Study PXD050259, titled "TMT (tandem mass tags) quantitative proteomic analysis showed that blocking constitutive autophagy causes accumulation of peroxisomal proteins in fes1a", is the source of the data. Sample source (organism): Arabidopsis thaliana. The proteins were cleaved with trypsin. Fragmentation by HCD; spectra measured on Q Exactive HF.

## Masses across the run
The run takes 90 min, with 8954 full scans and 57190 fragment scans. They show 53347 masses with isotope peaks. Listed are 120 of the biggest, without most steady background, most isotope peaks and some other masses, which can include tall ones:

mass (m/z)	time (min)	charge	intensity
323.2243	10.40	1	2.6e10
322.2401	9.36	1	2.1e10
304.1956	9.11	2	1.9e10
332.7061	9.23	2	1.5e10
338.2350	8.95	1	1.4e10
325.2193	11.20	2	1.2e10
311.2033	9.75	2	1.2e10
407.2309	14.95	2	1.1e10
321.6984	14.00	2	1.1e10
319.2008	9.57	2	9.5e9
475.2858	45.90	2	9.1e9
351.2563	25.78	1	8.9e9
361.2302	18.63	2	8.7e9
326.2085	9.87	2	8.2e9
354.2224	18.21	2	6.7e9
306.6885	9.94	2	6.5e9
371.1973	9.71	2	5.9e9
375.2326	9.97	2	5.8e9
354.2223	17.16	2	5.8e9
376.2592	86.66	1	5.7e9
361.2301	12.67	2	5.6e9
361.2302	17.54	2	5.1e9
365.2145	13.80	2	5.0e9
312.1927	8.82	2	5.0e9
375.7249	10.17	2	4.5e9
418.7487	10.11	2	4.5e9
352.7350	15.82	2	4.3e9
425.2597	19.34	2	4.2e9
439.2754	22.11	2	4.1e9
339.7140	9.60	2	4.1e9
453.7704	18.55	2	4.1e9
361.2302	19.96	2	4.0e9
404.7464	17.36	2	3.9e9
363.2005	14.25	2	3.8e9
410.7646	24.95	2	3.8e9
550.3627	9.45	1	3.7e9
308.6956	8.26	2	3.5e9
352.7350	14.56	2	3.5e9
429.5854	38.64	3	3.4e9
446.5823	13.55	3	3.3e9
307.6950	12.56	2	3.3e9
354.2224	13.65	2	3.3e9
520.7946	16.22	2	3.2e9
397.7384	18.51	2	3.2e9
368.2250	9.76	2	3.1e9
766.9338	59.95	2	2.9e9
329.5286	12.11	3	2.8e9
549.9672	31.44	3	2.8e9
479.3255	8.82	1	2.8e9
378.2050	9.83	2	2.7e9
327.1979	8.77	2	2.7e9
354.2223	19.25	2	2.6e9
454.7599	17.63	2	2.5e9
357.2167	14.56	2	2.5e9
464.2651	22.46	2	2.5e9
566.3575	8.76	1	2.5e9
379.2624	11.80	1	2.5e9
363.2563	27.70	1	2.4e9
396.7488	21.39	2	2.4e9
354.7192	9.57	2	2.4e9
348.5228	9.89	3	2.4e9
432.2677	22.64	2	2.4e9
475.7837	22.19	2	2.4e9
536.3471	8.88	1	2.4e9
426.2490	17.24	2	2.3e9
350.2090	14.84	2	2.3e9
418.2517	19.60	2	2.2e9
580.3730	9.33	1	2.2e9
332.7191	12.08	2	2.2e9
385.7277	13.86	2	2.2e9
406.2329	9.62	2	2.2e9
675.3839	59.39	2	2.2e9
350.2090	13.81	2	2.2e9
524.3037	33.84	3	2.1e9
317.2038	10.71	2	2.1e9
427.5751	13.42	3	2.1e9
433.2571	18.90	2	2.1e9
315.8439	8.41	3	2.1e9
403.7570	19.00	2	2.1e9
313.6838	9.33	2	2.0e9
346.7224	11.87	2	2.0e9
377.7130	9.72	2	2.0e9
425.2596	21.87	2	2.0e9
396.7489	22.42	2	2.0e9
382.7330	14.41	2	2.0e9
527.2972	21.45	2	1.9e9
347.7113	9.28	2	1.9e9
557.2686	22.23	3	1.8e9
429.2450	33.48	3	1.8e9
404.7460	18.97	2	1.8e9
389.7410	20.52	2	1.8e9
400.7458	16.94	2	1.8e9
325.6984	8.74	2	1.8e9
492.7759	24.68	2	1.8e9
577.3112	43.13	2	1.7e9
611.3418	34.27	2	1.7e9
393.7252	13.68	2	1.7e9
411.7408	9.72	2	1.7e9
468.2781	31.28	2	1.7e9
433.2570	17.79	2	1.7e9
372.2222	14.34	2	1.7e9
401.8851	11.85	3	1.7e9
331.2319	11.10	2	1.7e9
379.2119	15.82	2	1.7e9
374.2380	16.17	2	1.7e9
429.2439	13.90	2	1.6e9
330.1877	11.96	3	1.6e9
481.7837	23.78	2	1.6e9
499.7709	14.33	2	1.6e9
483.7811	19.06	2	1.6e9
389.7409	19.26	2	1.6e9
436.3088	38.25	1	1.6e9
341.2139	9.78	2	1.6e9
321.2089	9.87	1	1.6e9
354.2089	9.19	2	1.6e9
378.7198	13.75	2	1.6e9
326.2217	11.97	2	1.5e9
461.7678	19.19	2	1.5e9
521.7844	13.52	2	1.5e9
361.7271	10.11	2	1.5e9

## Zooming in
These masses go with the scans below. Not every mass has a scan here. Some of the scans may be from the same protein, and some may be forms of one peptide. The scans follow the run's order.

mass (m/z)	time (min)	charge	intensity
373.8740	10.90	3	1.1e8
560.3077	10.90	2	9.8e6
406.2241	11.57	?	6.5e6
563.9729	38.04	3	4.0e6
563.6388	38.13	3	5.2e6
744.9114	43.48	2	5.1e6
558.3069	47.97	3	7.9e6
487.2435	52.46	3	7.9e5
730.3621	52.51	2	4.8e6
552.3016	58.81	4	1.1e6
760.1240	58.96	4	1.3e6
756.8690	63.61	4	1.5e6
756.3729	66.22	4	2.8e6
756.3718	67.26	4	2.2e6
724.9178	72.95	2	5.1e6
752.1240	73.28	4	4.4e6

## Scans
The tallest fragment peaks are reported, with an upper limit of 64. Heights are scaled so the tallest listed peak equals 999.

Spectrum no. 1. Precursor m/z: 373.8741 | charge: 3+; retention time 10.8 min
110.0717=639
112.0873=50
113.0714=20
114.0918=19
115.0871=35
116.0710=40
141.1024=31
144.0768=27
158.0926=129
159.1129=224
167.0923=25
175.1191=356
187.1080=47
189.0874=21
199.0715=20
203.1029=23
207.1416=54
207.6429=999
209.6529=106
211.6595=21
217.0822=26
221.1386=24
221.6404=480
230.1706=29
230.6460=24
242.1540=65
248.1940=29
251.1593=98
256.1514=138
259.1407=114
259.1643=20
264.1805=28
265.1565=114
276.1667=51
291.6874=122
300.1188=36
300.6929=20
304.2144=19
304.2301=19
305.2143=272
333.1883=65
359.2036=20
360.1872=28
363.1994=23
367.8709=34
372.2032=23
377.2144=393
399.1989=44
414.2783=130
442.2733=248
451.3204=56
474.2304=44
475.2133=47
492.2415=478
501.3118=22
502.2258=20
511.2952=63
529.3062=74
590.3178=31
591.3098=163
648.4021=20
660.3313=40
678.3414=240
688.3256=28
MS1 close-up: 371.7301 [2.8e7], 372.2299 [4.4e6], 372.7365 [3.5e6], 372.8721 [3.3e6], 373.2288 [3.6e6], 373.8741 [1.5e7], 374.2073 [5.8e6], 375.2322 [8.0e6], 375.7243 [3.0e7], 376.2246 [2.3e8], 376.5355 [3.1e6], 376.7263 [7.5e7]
Rank 1: [TMTpro]-HSVDTTR
Estimated confidence: confident, 99%
Could also be: -
Peak labels:
175.1191 y1
276.1667 y2
377.2144 y3
492.2415 y4
591.3098 y5
678.3414 y6
442.2733 b1
221.6404 b1++
529.3062 b2
265.1565 b2++
372.2032 b4++
158.0926 y1-NH3
259.1407 y2-NH3
359.2036 y3-H2O
360.1872 y3-NH3
474.2304 y4-H2O
475.2133 y4-NH3
660.3313 y6-H2O
511.2952 b2-H2O
256.1514 b2-H2O++
363.1994 b4-H2O++
414.2783 a1
501.3118 a2
367.8709 precursor-H2O+++
159.1129 internal SV-CO
187.1080 internal SV
189.0874 internal DT-CO
199.0715 internal DT-H2O
203.1029 internal TT
217.0822 internal DT
110.0717 imm(H)
112.0873 imm(R-NH3)
305.2143 intact tag

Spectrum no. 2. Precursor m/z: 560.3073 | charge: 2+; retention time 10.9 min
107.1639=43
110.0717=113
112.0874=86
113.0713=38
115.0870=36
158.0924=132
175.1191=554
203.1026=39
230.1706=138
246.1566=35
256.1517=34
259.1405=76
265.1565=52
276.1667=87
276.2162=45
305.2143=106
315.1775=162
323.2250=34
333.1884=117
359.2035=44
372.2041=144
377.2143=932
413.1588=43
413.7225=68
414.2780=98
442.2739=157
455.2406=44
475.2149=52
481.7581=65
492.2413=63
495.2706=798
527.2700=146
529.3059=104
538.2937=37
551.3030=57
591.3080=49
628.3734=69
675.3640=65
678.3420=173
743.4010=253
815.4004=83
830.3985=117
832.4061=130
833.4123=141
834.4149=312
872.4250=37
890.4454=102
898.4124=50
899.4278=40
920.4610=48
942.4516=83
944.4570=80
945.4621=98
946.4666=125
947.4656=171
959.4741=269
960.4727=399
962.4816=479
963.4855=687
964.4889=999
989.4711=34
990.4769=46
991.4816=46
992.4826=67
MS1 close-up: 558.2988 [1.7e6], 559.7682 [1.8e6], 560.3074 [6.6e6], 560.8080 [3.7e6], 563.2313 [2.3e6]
Same neutral mass as scan 1, at another charge and at about the same time. Recurring here: that scan's b2, b4++, y1, y2, y3, y4, y5 and y6.
Rank 1: [TMTpro]-HSVDTTR
Estimated confidence: confident, 99%
Could also be: -
Peak labels:
175.1191 y1
276.1667 y2
377.2143 y3
492.2413 y4
591.3080 y5
678.3420 y6
442.2739 b1
529.3059 b2
628.3734 b3
743.4010 b4
372.2041 b4++
158.0924 y1-NH3
259.1405 y2-NH3
359.2035 y3-H2O
475.2149 y4-NH3
413.7225 b5-H2O++
414.2780 a1
551.3030 precursor-H2O++
110.0717 imm(H)
112.0874 imm(R-NH3)
305.2143 intact tag

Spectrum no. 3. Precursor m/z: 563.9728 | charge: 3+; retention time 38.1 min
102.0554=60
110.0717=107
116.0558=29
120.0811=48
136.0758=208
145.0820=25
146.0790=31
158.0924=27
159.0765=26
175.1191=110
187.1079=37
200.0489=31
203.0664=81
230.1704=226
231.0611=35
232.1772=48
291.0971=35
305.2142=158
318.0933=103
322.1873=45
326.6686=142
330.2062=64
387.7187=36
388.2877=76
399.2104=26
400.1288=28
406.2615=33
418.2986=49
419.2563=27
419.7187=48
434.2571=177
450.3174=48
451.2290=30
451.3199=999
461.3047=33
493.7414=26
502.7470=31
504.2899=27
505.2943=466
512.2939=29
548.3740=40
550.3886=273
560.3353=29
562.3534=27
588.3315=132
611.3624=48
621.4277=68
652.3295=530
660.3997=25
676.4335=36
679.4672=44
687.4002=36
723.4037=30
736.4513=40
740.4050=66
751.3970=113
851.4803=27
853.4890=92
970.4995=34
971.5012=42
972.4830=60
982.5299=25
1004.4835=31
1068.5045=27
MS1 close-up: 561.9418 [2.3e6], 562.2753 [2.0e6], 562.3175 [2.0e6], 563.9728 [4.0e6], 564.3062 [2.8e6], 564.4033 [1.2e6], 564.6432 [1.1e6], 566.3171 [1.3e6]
Rank 1: [TMTpro]-EAM[Oxidation]VSDDAVK[TMTpro] as its M+1 isotope
Estimated confidence: confident, 99%
Could also be: -
Peak labels:
451.3199 y1
550.3886 y2
621.4277 y3
736.4513 y4
851.4803 y5
434.2571 b1
505.2943 b2
652.3295 b3
751.3970 b4
588.3315 b3-CH4SO
687.4002 b4-CH4SO
1004.4835 b7-CH4SO
406.2615 a1
723.4037 a4
187.1079 internal VS
203.0664 internal SD
231.0611 internal DD
318.0933 internal SDD
102.0554 imm(E)
305.2142 intact tag

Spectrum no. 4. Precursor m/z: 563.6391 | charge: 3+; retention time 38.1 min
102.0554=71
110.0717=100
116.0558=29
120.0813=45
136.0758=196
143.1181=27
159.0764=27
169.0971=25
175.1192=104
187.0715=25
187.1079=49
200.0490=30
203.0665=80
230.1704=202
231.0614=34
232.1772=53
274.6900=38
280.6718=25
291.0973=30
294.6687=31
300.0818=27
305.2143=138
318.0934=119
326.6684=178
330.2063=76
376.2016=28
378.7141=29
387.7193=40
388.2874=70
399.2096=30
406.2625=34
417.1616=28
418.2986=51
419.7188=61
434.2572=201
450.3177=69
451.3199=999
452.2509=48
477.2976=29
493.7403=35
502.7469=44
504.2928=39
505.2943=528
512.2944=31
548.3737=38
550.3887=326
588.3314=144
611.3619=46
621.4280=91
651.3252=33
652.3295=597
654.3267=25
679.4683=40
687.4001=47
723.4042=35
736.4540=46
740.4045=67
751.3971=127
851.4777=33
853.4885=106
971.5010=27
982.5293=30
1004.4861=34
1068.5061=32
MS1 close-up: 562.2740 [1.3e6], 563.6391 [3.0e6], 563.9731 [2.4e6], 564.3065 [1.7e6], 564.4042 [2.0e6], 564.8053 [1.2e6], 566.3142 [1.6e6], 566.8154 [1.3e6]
Rank 1: [TMTpro]-EAM[Oxidation]VSDDAVK[TMTpro]
Estimated confidence: confident, 99%
Could also be: -
Peak labels:
451.3199 y1
550.3887 y2
621.4280 y3
736.4540 y4
851.4777 y5
434.2572 b1
505.2943 b2
652.3295 b3
751.3971 b4
588.3314 b3-CH4SO
687.4001 b4-CH4SO
1004.4861 b7-CH4SO
406.2625 a1
477.2976 a2
723.4042 a4
159.0764 internal DA-CO
169.0971 internal VS-H2O
187.0715 internal DA
187.1079 internal VS
203.0665 internal SD
231.0614 internal DD
300.0818 internal SDD-H2O
318.0934 internal SDD
417.1616 internal VSDD
102.0554 imm(E)
305.2143 intact tag

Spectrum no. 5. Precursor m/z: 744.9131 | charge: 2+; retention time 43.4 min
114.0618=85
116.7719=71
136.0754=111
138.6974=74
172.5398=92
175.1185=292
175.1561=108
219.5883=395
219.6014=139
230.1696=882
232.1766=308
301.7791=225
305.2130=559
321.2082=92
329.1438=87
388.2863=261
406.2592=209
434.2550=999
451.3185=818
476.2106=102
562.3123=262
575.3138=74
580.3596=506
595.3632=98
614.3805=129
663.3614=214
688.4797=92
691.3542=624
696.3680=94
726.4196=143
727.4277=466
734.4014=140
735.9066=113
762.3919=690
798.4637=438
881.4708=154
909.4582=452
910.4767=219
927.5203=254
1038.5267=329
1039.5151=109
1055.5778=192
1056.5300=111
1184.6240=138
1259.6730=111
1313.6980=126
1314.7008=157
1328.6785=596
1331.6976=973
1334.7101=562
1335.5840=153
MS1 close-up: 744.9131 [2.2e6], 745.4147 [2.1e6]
Rank 1: [TMTpro]-EQEAFEK[TMTpro]
Estimated confidence: confident, 99%
Could also be: -
Peak labels:
451.3185 y1
580.3596 y2
727.4277 y3
798.4637 y4
434.2550 b1
562.3123 b2
691.3542 b3
762.3919 b4
909.4582 b5
910.4767 y5-NH3
406.2592 a1
663.3614 a3
734.4014 a4
881.4708 a5
735.9066 precursor-H2O++
329.1438 internal QEA
476.2106 internal QEAF
305.2130 intact tag

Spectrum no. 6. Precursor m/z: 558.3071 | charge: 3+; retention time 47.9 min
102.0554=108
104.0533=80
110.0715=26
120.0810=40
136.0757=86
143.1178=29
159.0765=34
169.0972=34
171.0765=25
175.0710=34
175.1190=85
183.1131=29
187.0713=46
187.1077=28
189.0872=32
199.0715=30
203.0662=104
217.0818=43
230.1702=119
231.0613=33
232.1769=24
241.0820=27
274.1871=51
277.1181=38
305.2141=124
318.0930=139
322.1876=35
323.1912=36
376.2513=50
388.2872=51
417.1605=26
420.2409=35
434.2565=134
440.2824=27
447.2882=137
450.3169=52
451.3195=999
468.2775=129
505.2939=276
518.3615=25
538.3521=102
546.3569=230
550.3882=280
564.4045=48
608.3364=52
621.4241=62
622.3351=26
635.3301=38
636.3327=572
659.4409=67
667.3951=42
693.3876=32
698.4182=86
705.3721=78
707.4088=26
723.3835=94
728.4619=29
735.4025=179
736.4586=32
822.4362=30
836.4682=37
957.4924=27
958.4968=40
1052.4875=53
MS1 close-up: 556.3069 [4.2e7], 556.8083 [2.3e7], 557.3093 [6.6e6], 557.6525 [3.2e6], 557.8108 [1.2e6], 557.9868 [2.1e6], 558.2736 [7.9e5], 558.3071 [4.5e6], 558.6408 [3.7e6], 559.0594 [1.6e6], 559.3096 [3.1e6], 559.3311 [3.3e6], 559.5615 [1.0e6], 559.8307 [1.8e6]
Relative to scan 4, this peptide measures about 16.00 Da lighter. The peaks in common include scan 4's b1, b2, y1, y2, y3 and y4. Shifted by that mass: scan 4's b3 to 636.3327, b4 to 735.4025.
Rank 1: [TMTpro]-EAMVSDDAVK[TMTpro]
Estimated confidence: confident, 99%
Could also be: -
Peak labels:
451.3195 y1
550.3882 y2
621.4241 y3
736.4586 y4
434.2565 b1
505.2939 b2
636.3327 b3
735.4025 b4
822.4362 b5
1052.4875 b7
608.3364 a3
707.4088 a4
159.0765 internal DA-CO
169.0972 internal VS-H2O
175.0710 internal SD-CO
187.0713 internal DA
187.1077 internal VS
203.0662 internal SD
231.0613 internal DD
318.0930 internal SDD
417.1605 internal VSDD
102.0554 imm(E)
104.0533 imm(M)
305.2141 intact tag

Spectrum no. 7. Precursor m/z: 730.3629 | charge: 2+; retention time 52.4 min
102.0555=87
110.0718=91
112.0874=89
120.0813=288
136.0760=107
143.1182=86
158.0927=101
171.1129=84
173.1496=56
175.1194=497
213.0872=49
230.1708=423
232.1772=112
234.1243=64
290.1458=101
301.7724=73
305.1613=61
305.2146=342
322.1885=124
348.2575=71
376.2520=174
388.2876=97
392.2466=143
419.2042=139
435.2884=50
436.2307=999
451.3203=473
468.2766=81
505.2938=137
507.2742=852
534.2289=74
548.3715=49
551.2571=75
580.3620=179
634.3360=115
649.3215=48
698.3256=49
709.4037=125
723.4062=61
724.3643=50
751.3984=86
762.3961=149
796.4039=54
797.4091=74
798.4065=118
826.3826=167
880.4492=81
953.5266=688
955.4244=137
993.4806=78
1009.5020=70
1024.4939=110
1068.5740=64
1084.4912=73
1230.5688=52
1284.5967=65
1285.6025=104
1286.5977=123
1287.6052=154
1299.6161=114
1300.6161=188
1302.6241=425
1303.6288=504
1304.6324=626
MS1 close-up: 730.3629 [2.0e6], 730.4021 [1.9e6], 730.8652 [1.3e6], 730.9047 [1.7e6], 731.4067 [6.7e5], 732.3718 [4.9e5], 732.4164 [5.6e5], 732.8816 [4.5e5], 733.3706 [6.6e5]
Rank 1: [TMTpro]-AEEQFDNFR
Estimated confidence: confident, 99%
Could also be: -
Peak labels:
175.1194 y1
322.1885 y2
436.2307 y3
551.2571 y4
698.3256 y5
826.3826 y6
955.4244 y7
376.2520 b1
505.2938 b2
634.3360 b3
762.3961 b4
1024.4939 b6
1285.6025 b8
158.0927 y1-NH3
305.1613 y2-NH3
419.2042 y3-NH3
534.2289 y4-NH3
348.2575 a1
102.0555 imm(E)
112.0874 imm(R-NH3)
120.0813 imm(F)
305.2146 intact tag
1286.5977 b8 13C
1287.6052 b8 13C2

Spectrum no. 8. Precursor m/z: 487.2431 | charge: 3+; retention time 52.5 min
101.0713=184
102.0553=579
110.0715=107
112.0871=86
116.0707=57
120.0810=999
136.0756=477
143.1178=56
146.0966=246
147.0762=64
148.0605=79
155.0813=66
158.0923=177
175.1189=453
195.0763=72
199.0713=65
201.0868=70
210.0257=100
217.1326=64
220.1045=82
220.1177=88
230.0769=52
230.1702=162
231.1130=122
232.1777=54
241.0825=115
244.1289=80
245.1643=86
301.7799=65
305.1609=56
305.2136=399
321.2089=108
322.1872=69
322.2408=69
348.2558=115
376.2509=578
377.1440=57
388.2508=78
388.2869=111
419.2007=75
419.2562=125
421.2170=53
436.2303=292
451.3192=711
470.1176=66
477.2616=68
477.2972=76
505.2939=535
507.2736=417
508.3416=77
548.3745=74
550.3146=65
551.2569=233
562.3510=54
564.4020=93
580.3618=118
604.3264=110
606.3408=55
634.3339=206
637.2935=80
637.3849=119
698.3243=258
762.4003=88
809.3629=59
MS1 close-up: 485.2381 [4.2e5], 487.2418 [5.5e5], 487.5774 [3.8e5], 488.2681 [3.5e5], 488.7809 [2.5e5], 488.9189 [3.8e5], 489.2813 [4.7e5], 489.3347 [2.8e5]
The same neutral mass as scan 7, at another charge and at about the same time. Recurring here: that scan's b2, b3, b4, y1, y2, y3, y4 and y5.
Rank 1: [TMTpro]-AEEQFDNFR
Estimated confidence: confident, 99%
Could also be: -
Peak labels:
175.1189 y1
322.1872 y2
436.2303 y3
551.2569 y4
698.3243 y5
376.2509 b1
505.2939 b2
634.3339 b3
762.4003 b4
158.0923 y1-NH3
305.1609 y2-NH3
419.2007 y3-NH3
809.3629 y6-NH3
348.2558 a1
477.2972 a2
606.3408 a3
230.0769 internal DN
377.1440 internal FDN
101.0713 imm(Q)
102.0553 imm(E)
112.0871 imm(R-NH3)
120.0810 imm(F)
305.2136 intact tag

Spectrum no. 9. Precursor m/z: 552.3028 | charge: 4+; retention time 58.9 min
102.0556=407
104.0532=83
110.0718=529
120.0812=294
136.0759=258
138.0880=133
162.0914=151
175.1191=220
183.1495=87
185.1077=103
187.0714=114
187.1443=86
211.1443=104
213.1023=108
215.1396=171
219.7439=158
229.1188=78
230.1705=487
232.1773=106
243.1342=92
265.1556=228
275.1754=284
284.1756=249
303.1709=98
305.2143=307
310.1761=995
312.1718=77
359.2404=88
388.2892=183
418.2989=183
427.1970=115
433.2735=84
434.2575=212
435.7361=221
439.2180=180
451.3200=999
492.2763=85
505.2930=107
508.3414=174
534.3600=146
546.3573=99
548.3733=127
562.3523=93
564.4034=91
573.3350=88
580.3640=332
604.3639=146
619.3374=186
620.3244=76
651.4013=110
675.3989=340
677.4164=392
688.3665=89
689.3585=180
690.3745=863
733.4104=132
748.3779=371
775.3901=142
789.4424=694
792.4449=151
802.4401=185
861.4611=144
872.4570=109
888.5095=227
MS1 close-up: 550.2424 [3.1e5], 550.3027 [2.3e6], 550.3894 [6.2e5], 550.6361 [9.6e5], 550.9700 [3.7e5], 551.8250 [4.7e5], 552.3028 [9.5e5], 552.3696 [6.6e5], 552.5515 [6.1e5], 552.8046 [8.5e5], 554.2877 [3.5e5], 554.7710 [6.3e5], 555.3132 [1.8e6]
Rank 1: [TMTpro]-ALDEHLITHPSDVDALR
Estimated confidence: fairly confident, 90%
Could also be: -
Peak labels:
175.1191 y1
359.2404 y3
573.3350 y5
688.3665 y6
775.3901 y7
872.4570 y8
604.3639 b3
733.4104 b4
435.7361 b5++
492.2763 b6++
102.0556 imm(E)
110.0718 imm(H)
305.2143 intact tag

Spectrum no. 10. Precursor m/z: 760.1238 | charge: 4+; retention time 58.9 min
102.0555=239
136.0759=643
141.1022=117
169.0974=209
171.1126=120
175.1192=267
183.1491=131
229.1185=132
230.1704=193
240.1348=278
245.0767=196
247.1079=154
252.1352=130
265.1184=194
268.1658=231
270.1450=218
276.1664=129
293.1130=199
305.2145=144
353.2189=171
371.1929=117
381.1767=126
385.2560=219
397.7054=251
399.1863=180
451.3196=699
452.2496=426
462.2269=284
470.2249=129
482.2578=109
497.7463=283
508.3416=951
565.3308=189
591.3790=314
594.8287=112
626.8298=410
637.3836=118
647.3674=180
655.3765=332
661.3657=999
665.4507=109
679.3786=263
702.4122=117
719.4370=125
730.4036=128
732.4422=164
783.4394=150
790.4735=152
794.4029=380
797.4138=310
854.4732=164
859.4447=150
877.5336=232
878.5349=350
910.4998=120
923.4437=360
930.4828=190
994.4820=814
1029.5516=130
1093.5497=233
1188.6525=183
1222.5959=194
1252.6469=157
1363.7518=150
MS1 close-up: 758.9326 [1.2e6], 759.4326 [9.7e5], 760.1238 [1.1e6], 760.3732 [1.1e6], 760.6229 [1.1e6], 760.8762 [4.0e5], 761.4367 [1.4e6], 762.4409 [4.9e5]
Rank 1: [TMTpro]-M[Oxidation]LNDEAVEYEDGVPATEAQM[Oxidation]GK[TMTpro]
Estimated confidence: confident, 99%
Could also be: -
Peak labels:
451.3196 y1
508.3416 y2
655.3765 y3
783.4394 y4
854.4732 y5
1252.6469 y9
626.8298 y9++
452.2496 b1
565.3308 b2
679.3786 b3
794.4029 b4
923.4437 b5
994.4820 b6
1093.5497 b7
1222.5959 b8
591.3790 y3-CH4SO
719.4370 y4-CH4SO
790.4735 y5-CH4SO
1188.6525 y9-CH4SO
594.8287 y9-CH4SO++
661.3657 b3-H2O
730.4036 b4-CH4SO
859.4447 b5-CH4SO
930.4828 b6-CH4SO
1029.5516 b7-CH4SO
141.1022 internal PA-CO
169.0974 internal PA
171.1126 internal AV
229.1185 internal VE
245.0767 internal DE
252.1352 internal PAT-H2O
265.1184 internal EY-CO
268.1658 internal VPA
270.1450 internal PAT
293.1130 internal EY
399.1863 internal PATE
470.2249 internal PATEA
102.0555 imm(E)
136.0759 imm(Y)
305.2145 intact tag

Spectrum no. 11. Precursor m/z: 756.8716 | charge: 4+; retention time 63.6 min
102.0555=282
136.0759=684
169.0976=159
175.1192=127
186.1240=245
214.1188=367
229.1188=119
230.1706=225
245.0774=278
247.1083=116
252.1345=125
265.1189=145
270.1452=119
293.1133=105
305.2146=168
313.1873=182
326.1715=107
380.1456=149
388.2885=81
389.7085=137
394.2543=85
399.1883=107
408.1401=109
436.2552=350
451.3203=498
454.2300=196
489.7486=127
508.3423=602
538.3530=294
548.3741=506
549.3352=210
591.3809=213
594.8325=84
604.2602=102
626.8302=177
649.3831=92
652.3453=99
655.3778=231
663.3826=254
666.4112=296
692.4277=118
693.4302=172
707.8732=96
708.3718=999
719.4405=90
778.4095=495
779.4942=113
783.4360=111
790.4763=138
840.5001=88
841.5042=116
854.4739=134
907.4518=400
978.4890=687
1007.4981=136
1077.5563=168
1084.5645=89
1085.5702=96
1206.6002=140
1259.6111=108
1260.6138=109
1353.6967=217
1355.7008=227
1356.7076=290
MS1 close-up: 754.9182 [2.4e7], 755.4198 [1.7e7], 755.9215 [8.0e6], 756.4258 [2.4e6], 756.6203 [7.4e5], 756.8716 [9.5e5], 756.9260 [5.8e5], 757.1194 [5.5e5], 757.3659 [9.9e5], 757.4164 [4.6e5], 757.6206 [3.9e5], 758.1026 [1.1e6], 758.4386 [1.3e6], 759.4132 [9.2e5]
Rank 1: [TMTpro]-MLNDEAVEYEDGVPATEAQM[Oxidation]GK[TMTpro] as its M+3 isotope
Estimated confidence: tentative, 50%
Could also be: [TMTpro]-MLNDEAVEYEDGTPATEAQM[Oxidation]GK[TMTpro] as its M+1 isotope (tentative, 45%)
Different peptides fit this precursor.
Peak labels for the first candidate:
451.3203 y1
508.3423 y2
655.3778 y3
783.4360 y4
854.4739 y5
1084.5645 y7
626.8302 y9++
436.2552 b1
549.3352 b2
663.3826 b3
778.4095 b4
907.4518 b5
978.4890 b6
1077.5563 b7
1206.6002 b8
591.3809 y3-CH4SO
719.4405 y4-CH4SO
790.4763 y5-CH4SO
594.8325 y9-CH4SO++
252.1345 internal PAT-H2O
270.1452 internal PAT
399.1883 internal PATE
408.1401 internal YED
102.0555 imm(E)
136.0759 imm(Y)
305.2146 intact tag
1085.5702 y7 13C

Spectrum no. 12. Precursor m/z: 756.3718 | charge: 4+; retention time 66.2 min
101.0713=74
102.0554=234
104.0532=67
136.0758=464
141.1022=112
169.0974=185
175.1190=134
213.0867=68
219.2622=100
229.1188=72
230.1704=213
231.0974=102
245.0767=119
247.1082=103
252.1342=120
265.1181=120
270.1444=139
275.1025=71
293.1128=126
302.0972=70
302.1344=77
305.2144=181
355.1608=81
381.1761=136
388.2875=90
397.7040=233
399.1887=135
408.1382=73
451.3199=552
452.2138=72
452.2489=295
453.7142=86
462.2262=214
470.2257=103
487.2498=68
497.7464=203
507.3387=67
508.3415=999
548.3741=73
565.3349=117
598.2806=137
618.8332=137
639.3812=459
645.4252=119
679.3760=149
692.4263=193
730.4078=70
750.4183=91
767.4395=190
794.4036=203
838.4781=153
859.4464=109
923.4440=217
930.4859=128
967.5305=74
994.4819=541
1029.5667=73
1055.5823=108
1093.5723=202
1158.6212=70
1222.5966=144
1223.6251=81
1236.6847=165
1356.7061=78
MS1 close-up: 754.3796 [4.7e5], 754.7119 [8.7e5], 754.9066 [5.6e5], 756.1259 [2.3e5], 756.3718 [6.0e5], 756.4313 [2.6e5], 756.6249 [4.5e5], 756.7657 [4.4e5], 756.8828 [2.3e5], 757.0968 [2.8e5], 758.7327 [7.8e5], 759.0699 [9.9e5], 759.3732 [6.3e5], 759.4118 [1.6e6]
Rank 1: [TMTpro]-M[Oxidation]LNDEAVEYEDGVPATEAQMGK[TMTpro] as its M+1 isotope
Estimated confidence: confident, 99%
Could also be: -
Peak labels:
451.3199 y1
508.3415 y2
639.3812 y3
767.4395 y4
838.4781 y5
618.8332 y9++
452.2489 b1
565.3349 b2
679.3760 b3
794.4036 b4
923.4440 b5
994.4819 b6
1222.5966 b8
750.4183 y4-NH3
730.4078 b4-CH4SO
859.4464 b5-CH4SO
930.4859 b6-CH4SO
141.1022 internal PA-CO
169.0974 internal PA
213.0867 internal TE-H2O
229.1188 internal VE
231.0974 internal TE
245.0767 internal DE
252.1342 internal PAT-H2O
265.1181 internal EY-CO
270.1444 internal PAT
275.1025 internal EY-H2O
293.1128 internal EY
302.0972 internal EDG
302.1344 internal ATE
399.1887 internal PATE
408.1382 internal YED
470.2257 internal PATEA
598.2806 internal PATEAQ
101.0713 imm(Q)
102.0554 imm(E)
104.0532 imm(M)
136.0758 imm(Y)
305.2144 intact tag

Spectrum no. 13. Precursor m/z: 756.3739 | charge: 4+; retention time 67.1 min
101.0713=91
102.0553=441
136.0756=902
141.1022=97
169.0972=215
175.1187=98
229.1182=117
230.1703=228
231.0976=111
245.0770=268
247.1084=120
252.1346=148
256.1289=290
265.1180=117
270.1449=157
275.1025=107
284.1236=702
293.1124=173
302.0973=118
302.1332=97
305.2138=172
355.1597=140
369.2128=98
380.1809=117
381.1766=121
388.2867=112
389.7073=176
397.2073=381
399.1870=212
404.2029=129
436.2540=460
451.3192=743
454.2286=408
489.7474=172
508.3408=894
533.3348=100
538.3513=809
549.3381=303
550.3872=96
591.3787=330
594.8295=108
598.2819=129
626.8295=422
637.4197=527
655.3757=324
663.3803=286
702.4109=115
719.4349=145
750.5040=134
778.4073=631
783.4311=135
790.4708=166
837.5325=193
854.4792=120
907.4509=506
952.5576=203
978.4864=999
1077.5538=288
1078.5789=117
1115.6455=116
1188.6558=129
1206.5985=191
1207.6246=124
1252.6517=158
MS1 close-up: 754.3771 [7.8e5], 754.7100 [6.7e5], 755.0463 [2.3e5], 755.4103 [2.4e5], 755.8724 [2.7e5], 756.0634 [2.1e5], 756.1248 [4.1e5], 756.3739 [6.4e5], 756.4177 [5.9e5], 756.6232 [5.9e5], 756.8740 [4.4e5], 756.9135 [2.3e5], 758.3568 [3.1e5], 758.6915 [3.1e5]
Rank 1: [TMTpro]-MLNDEAVEYEDGVPATEAQM[Oxidation]GK[TMTpro] as its M+1 isotope
Estimated confidence: confident, 99%
Could also be: -
Peak labels:
451.3192 y1
508.3408 y2
655.3757 y3
783.4311 y4
854.4792 y5
1252.6517 y9
626.8295 y9++
436.2540 b1
549.3381 b2
663.3803 b3
778.4073 b4
907.4509 b5
978.4864 b6
1077.5538 b7
1206.5985 b8
591.3787 y3-CH4SO
719.4349 y4-CH4SO
790.4708 y5-CH4SO
1188.6558 y9-CH4SO
594.8295 y9-CH4SO++
141.1022 internal PA-CO
169.0972 internal PA
229.1182 internal VE
231.0976 internal TE
245.0770 internal DE
252.1346 internal PAT-H2O
265.1180 internal EY-CO
270.1449 internal PAT
275.1025 internal EY-H2O
284.1236 internal ATE-H2O
293.1124 internal EY
302.0973 internal EDG
302.1332 internal ATE
369.2128 internal VPAT
399.1870 internal PATE
598.2819 internal PATEAQ
101.0713 imm(Q)
102.0553 imm(E)
136.0756 imm(Y)
305.2138 intact tag

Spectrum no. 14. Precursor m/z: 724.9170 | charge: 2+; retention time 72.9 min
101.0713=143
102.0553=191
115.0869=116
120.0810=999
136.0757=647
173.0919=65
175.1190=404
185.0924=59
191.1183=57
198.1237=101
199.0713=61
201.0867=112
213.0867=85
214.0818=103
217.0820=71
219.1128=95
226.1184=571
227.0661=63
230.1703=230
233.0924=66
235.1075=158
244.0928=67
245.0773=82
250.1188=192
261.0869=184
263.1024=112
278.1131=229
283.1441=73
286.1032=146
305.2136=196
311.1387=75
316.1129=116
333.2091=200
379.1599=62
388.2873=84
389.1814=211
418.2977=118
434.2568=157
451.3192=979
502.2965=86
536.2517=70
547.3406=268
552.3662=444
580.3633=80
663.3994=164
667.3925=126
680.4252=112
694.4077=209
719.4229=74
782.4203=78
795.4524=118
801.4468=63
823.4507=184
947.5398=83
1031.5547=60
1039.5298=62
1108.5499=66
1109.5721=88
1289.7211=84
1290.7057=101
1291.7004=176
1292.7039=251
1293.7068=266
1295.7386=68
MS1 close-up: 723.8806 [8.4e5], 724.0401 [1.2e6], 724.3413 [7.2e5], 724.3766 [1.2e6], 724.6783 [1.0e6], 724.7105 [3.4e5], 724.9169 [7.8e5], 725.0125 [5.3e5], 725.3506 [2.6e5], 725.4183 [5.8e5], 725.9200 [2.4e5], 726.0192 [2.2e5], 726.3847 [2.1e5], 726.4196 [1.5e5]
Rank 1: [TMTpro]-LTEAVEVIDR
Estimated confidence: fairly confident, 90%
Could also be: -
Peak labels:
175.1190 y1
502.2965 y4
801.4468 y7
1031.5547 y9
418.2977 b1
719.4229 b4
947.5398 b6
102.0553 imm(E)
305.2136 intact tag
Likely interfering peptide: [TMTpro]-ELFETDSVYDSEK[TMTpro] (3+), giving y1 451.3192, b2 547.3406, y2 580.3633, y3 667.3925, b3 694.4077, y4 782.4203, b4 823.4507, b6 1039.5298

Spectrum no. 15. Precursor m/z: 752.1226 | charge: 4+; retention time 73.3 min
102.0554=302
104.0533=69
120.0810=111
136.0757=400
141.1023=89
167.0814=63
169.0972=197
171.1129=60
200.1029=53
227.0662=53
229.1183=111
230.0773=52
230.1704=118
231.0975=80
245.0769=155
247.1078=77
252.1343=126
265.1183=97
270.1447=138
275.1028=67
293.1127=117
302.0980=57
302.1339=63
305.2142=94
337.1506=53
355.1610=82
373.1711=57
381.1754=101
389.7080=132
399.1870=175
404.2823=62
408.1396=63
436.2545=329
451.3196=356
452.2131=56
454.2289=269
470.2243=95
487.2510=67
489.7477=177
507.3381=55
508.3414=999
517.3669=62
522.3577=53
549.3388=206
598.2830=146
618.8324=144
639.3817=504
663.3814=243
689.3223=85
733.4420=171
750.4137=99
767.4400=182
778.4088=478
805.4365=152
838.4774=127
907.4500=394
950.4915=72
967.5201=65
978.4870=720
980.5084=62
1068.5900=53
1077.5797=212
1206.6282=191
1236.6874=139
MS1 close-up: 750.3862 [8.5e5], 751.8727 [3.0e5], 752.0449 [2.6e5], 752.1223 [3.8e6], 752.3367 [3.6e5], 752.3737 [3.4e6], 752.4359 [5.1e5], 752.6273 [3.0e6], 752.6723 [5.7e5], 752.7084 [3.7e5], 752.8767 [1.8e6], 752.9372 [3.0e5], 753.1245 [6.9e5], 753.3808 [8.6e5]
Rank 1: [TMTpro]-MLNDEAVEYEDGVPATEAQMGK[TMTpro]
Estimated confidence: confident, 99%
Could also be: -
Peak labels:
451.3196 y1
508.3414 y2
639.3817 y3
767.4400 y4
838.4774 y5
967.5201 y6
618.8324 y9++
436.2545 b1
549.3388 b2
663.3814 b3
778.4088 b4
907.4500 b5
978.4870 b6
750.4137 y4-NH3
950.4915 y6-NH3
141.1023 internal PA-CO
169.0972 internal PA
171.1129 internal AV
200.1029 internal AQ
227.0662 internal DE-H2O
229.1183 internal VE
230.0773 internal ND
231.0975 internal TE
245.0769 internal DE
252.1343 internal PAT-H2O
265.1183 internal EY-CO
270.1447 internal PAT
275.1028 internal EY-H2O
293.1127 internal EY
302.0980 internal EDG
302.1339 internal ATE
373.1711 internal ATEA
399.1870 internal PATE
408.1396 internal YED
470.2243 internal PATEA
598.2830 internal PATEAQ
102.0554 imm(E)
104.0533 imm(M)
136.0757 imm(Y)
305.2142 intact tag

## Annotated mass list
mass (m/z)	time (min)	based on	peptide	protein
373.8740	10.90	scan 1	[TMTpro]-HSVDTTR	RGTA1
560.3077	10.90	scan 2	[TMTpro]-HSVDTTR	RGTA1
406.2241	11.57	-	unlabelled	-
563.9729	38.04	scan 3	[TMTpro]-EAM[Oxidation]VSDDAVK[TMTpro] as its M+1 isotope	RGTA1
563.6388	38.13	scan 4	[TMTpro]-EAM[Oxidation]VSDDAVK[TMTpro]	RGTA1
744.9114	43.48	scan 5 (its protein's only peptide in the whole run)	[TMTpro]-EQEAFEK[TMTpro]	At3g06310 (or a close relative) (rests on one peptide)
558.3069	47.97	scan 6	[TMTpro]-EAMVSDDAVK[TMTpro]	RGTA1
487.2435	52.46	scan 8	[TMTpro]-AEEQFDNFR	Uncharacterized protein (A0A384KTJ9)
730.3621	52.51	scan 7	[TMTpro]-AEEQFDNFR	Uncharacterized protein (A0A384KTJ9)
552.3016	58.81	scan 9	[TMTpro]-ALDEHLITHPSDVDALR	Uncharacterized protein (A0A384KTJ9)
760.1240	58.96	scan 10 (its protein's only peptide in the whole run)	[TMTpro]-M[Oxidation]LNDEAVEYEDGVPATEAQM[Oxidation]GK[TMTpro]	CYC1-1 (rests on one peptide)
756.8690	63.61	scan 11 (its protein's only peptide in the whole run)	[TMTpro]-MLNDEAVEYEDGVPATEAQM[Oxidation]GK[TMTpro] as its M+3 isotope (uncertain)	CYC1-1, if the peptide is right (rests on one peptide)
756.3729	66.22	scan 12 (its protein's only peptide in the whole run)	[TMTpro]-M[Oxidation]LNDEAVEYEDGVPATEAQMGK[TMTpro] as its M+1 isotope	CYC1-1 (rests on one peptide)
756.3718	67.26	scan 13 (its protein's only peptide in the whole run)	[TMTpro]-MLNDEAVEYEDGVPATEAQM[Oxidation]GK[TMTpro] as its M+1 isotope	CYC1-1 (rests on one peptide)
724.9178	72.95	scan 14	[TMTpro]-LTEAVEVIDR	Uncharacterized protein (A0A384KTJ9)
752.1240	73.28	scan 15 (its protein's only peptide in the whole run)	[TMTpro]-MLNDEAVEYEDGVPATEAQMGK[TMTpro]	CYC1-1 (rests on one peptide)

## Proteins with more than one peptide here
- Scans 1, 2, 3, 4 and 6: 2 peptides of Geranylgeranyl transferase type-2 subunit alpha 1 (RGTA1, Q8VYB7). These scans cover residues 447-456 and 595-601 of its 678 residues.
- Scans 7, 8, 9 and 14: 3 peptides of Uncharacterized protein (At3g53560, A0A384KTJ9). These scans cover residues 166-182, 194-203 and 340-348 of its 388 residues.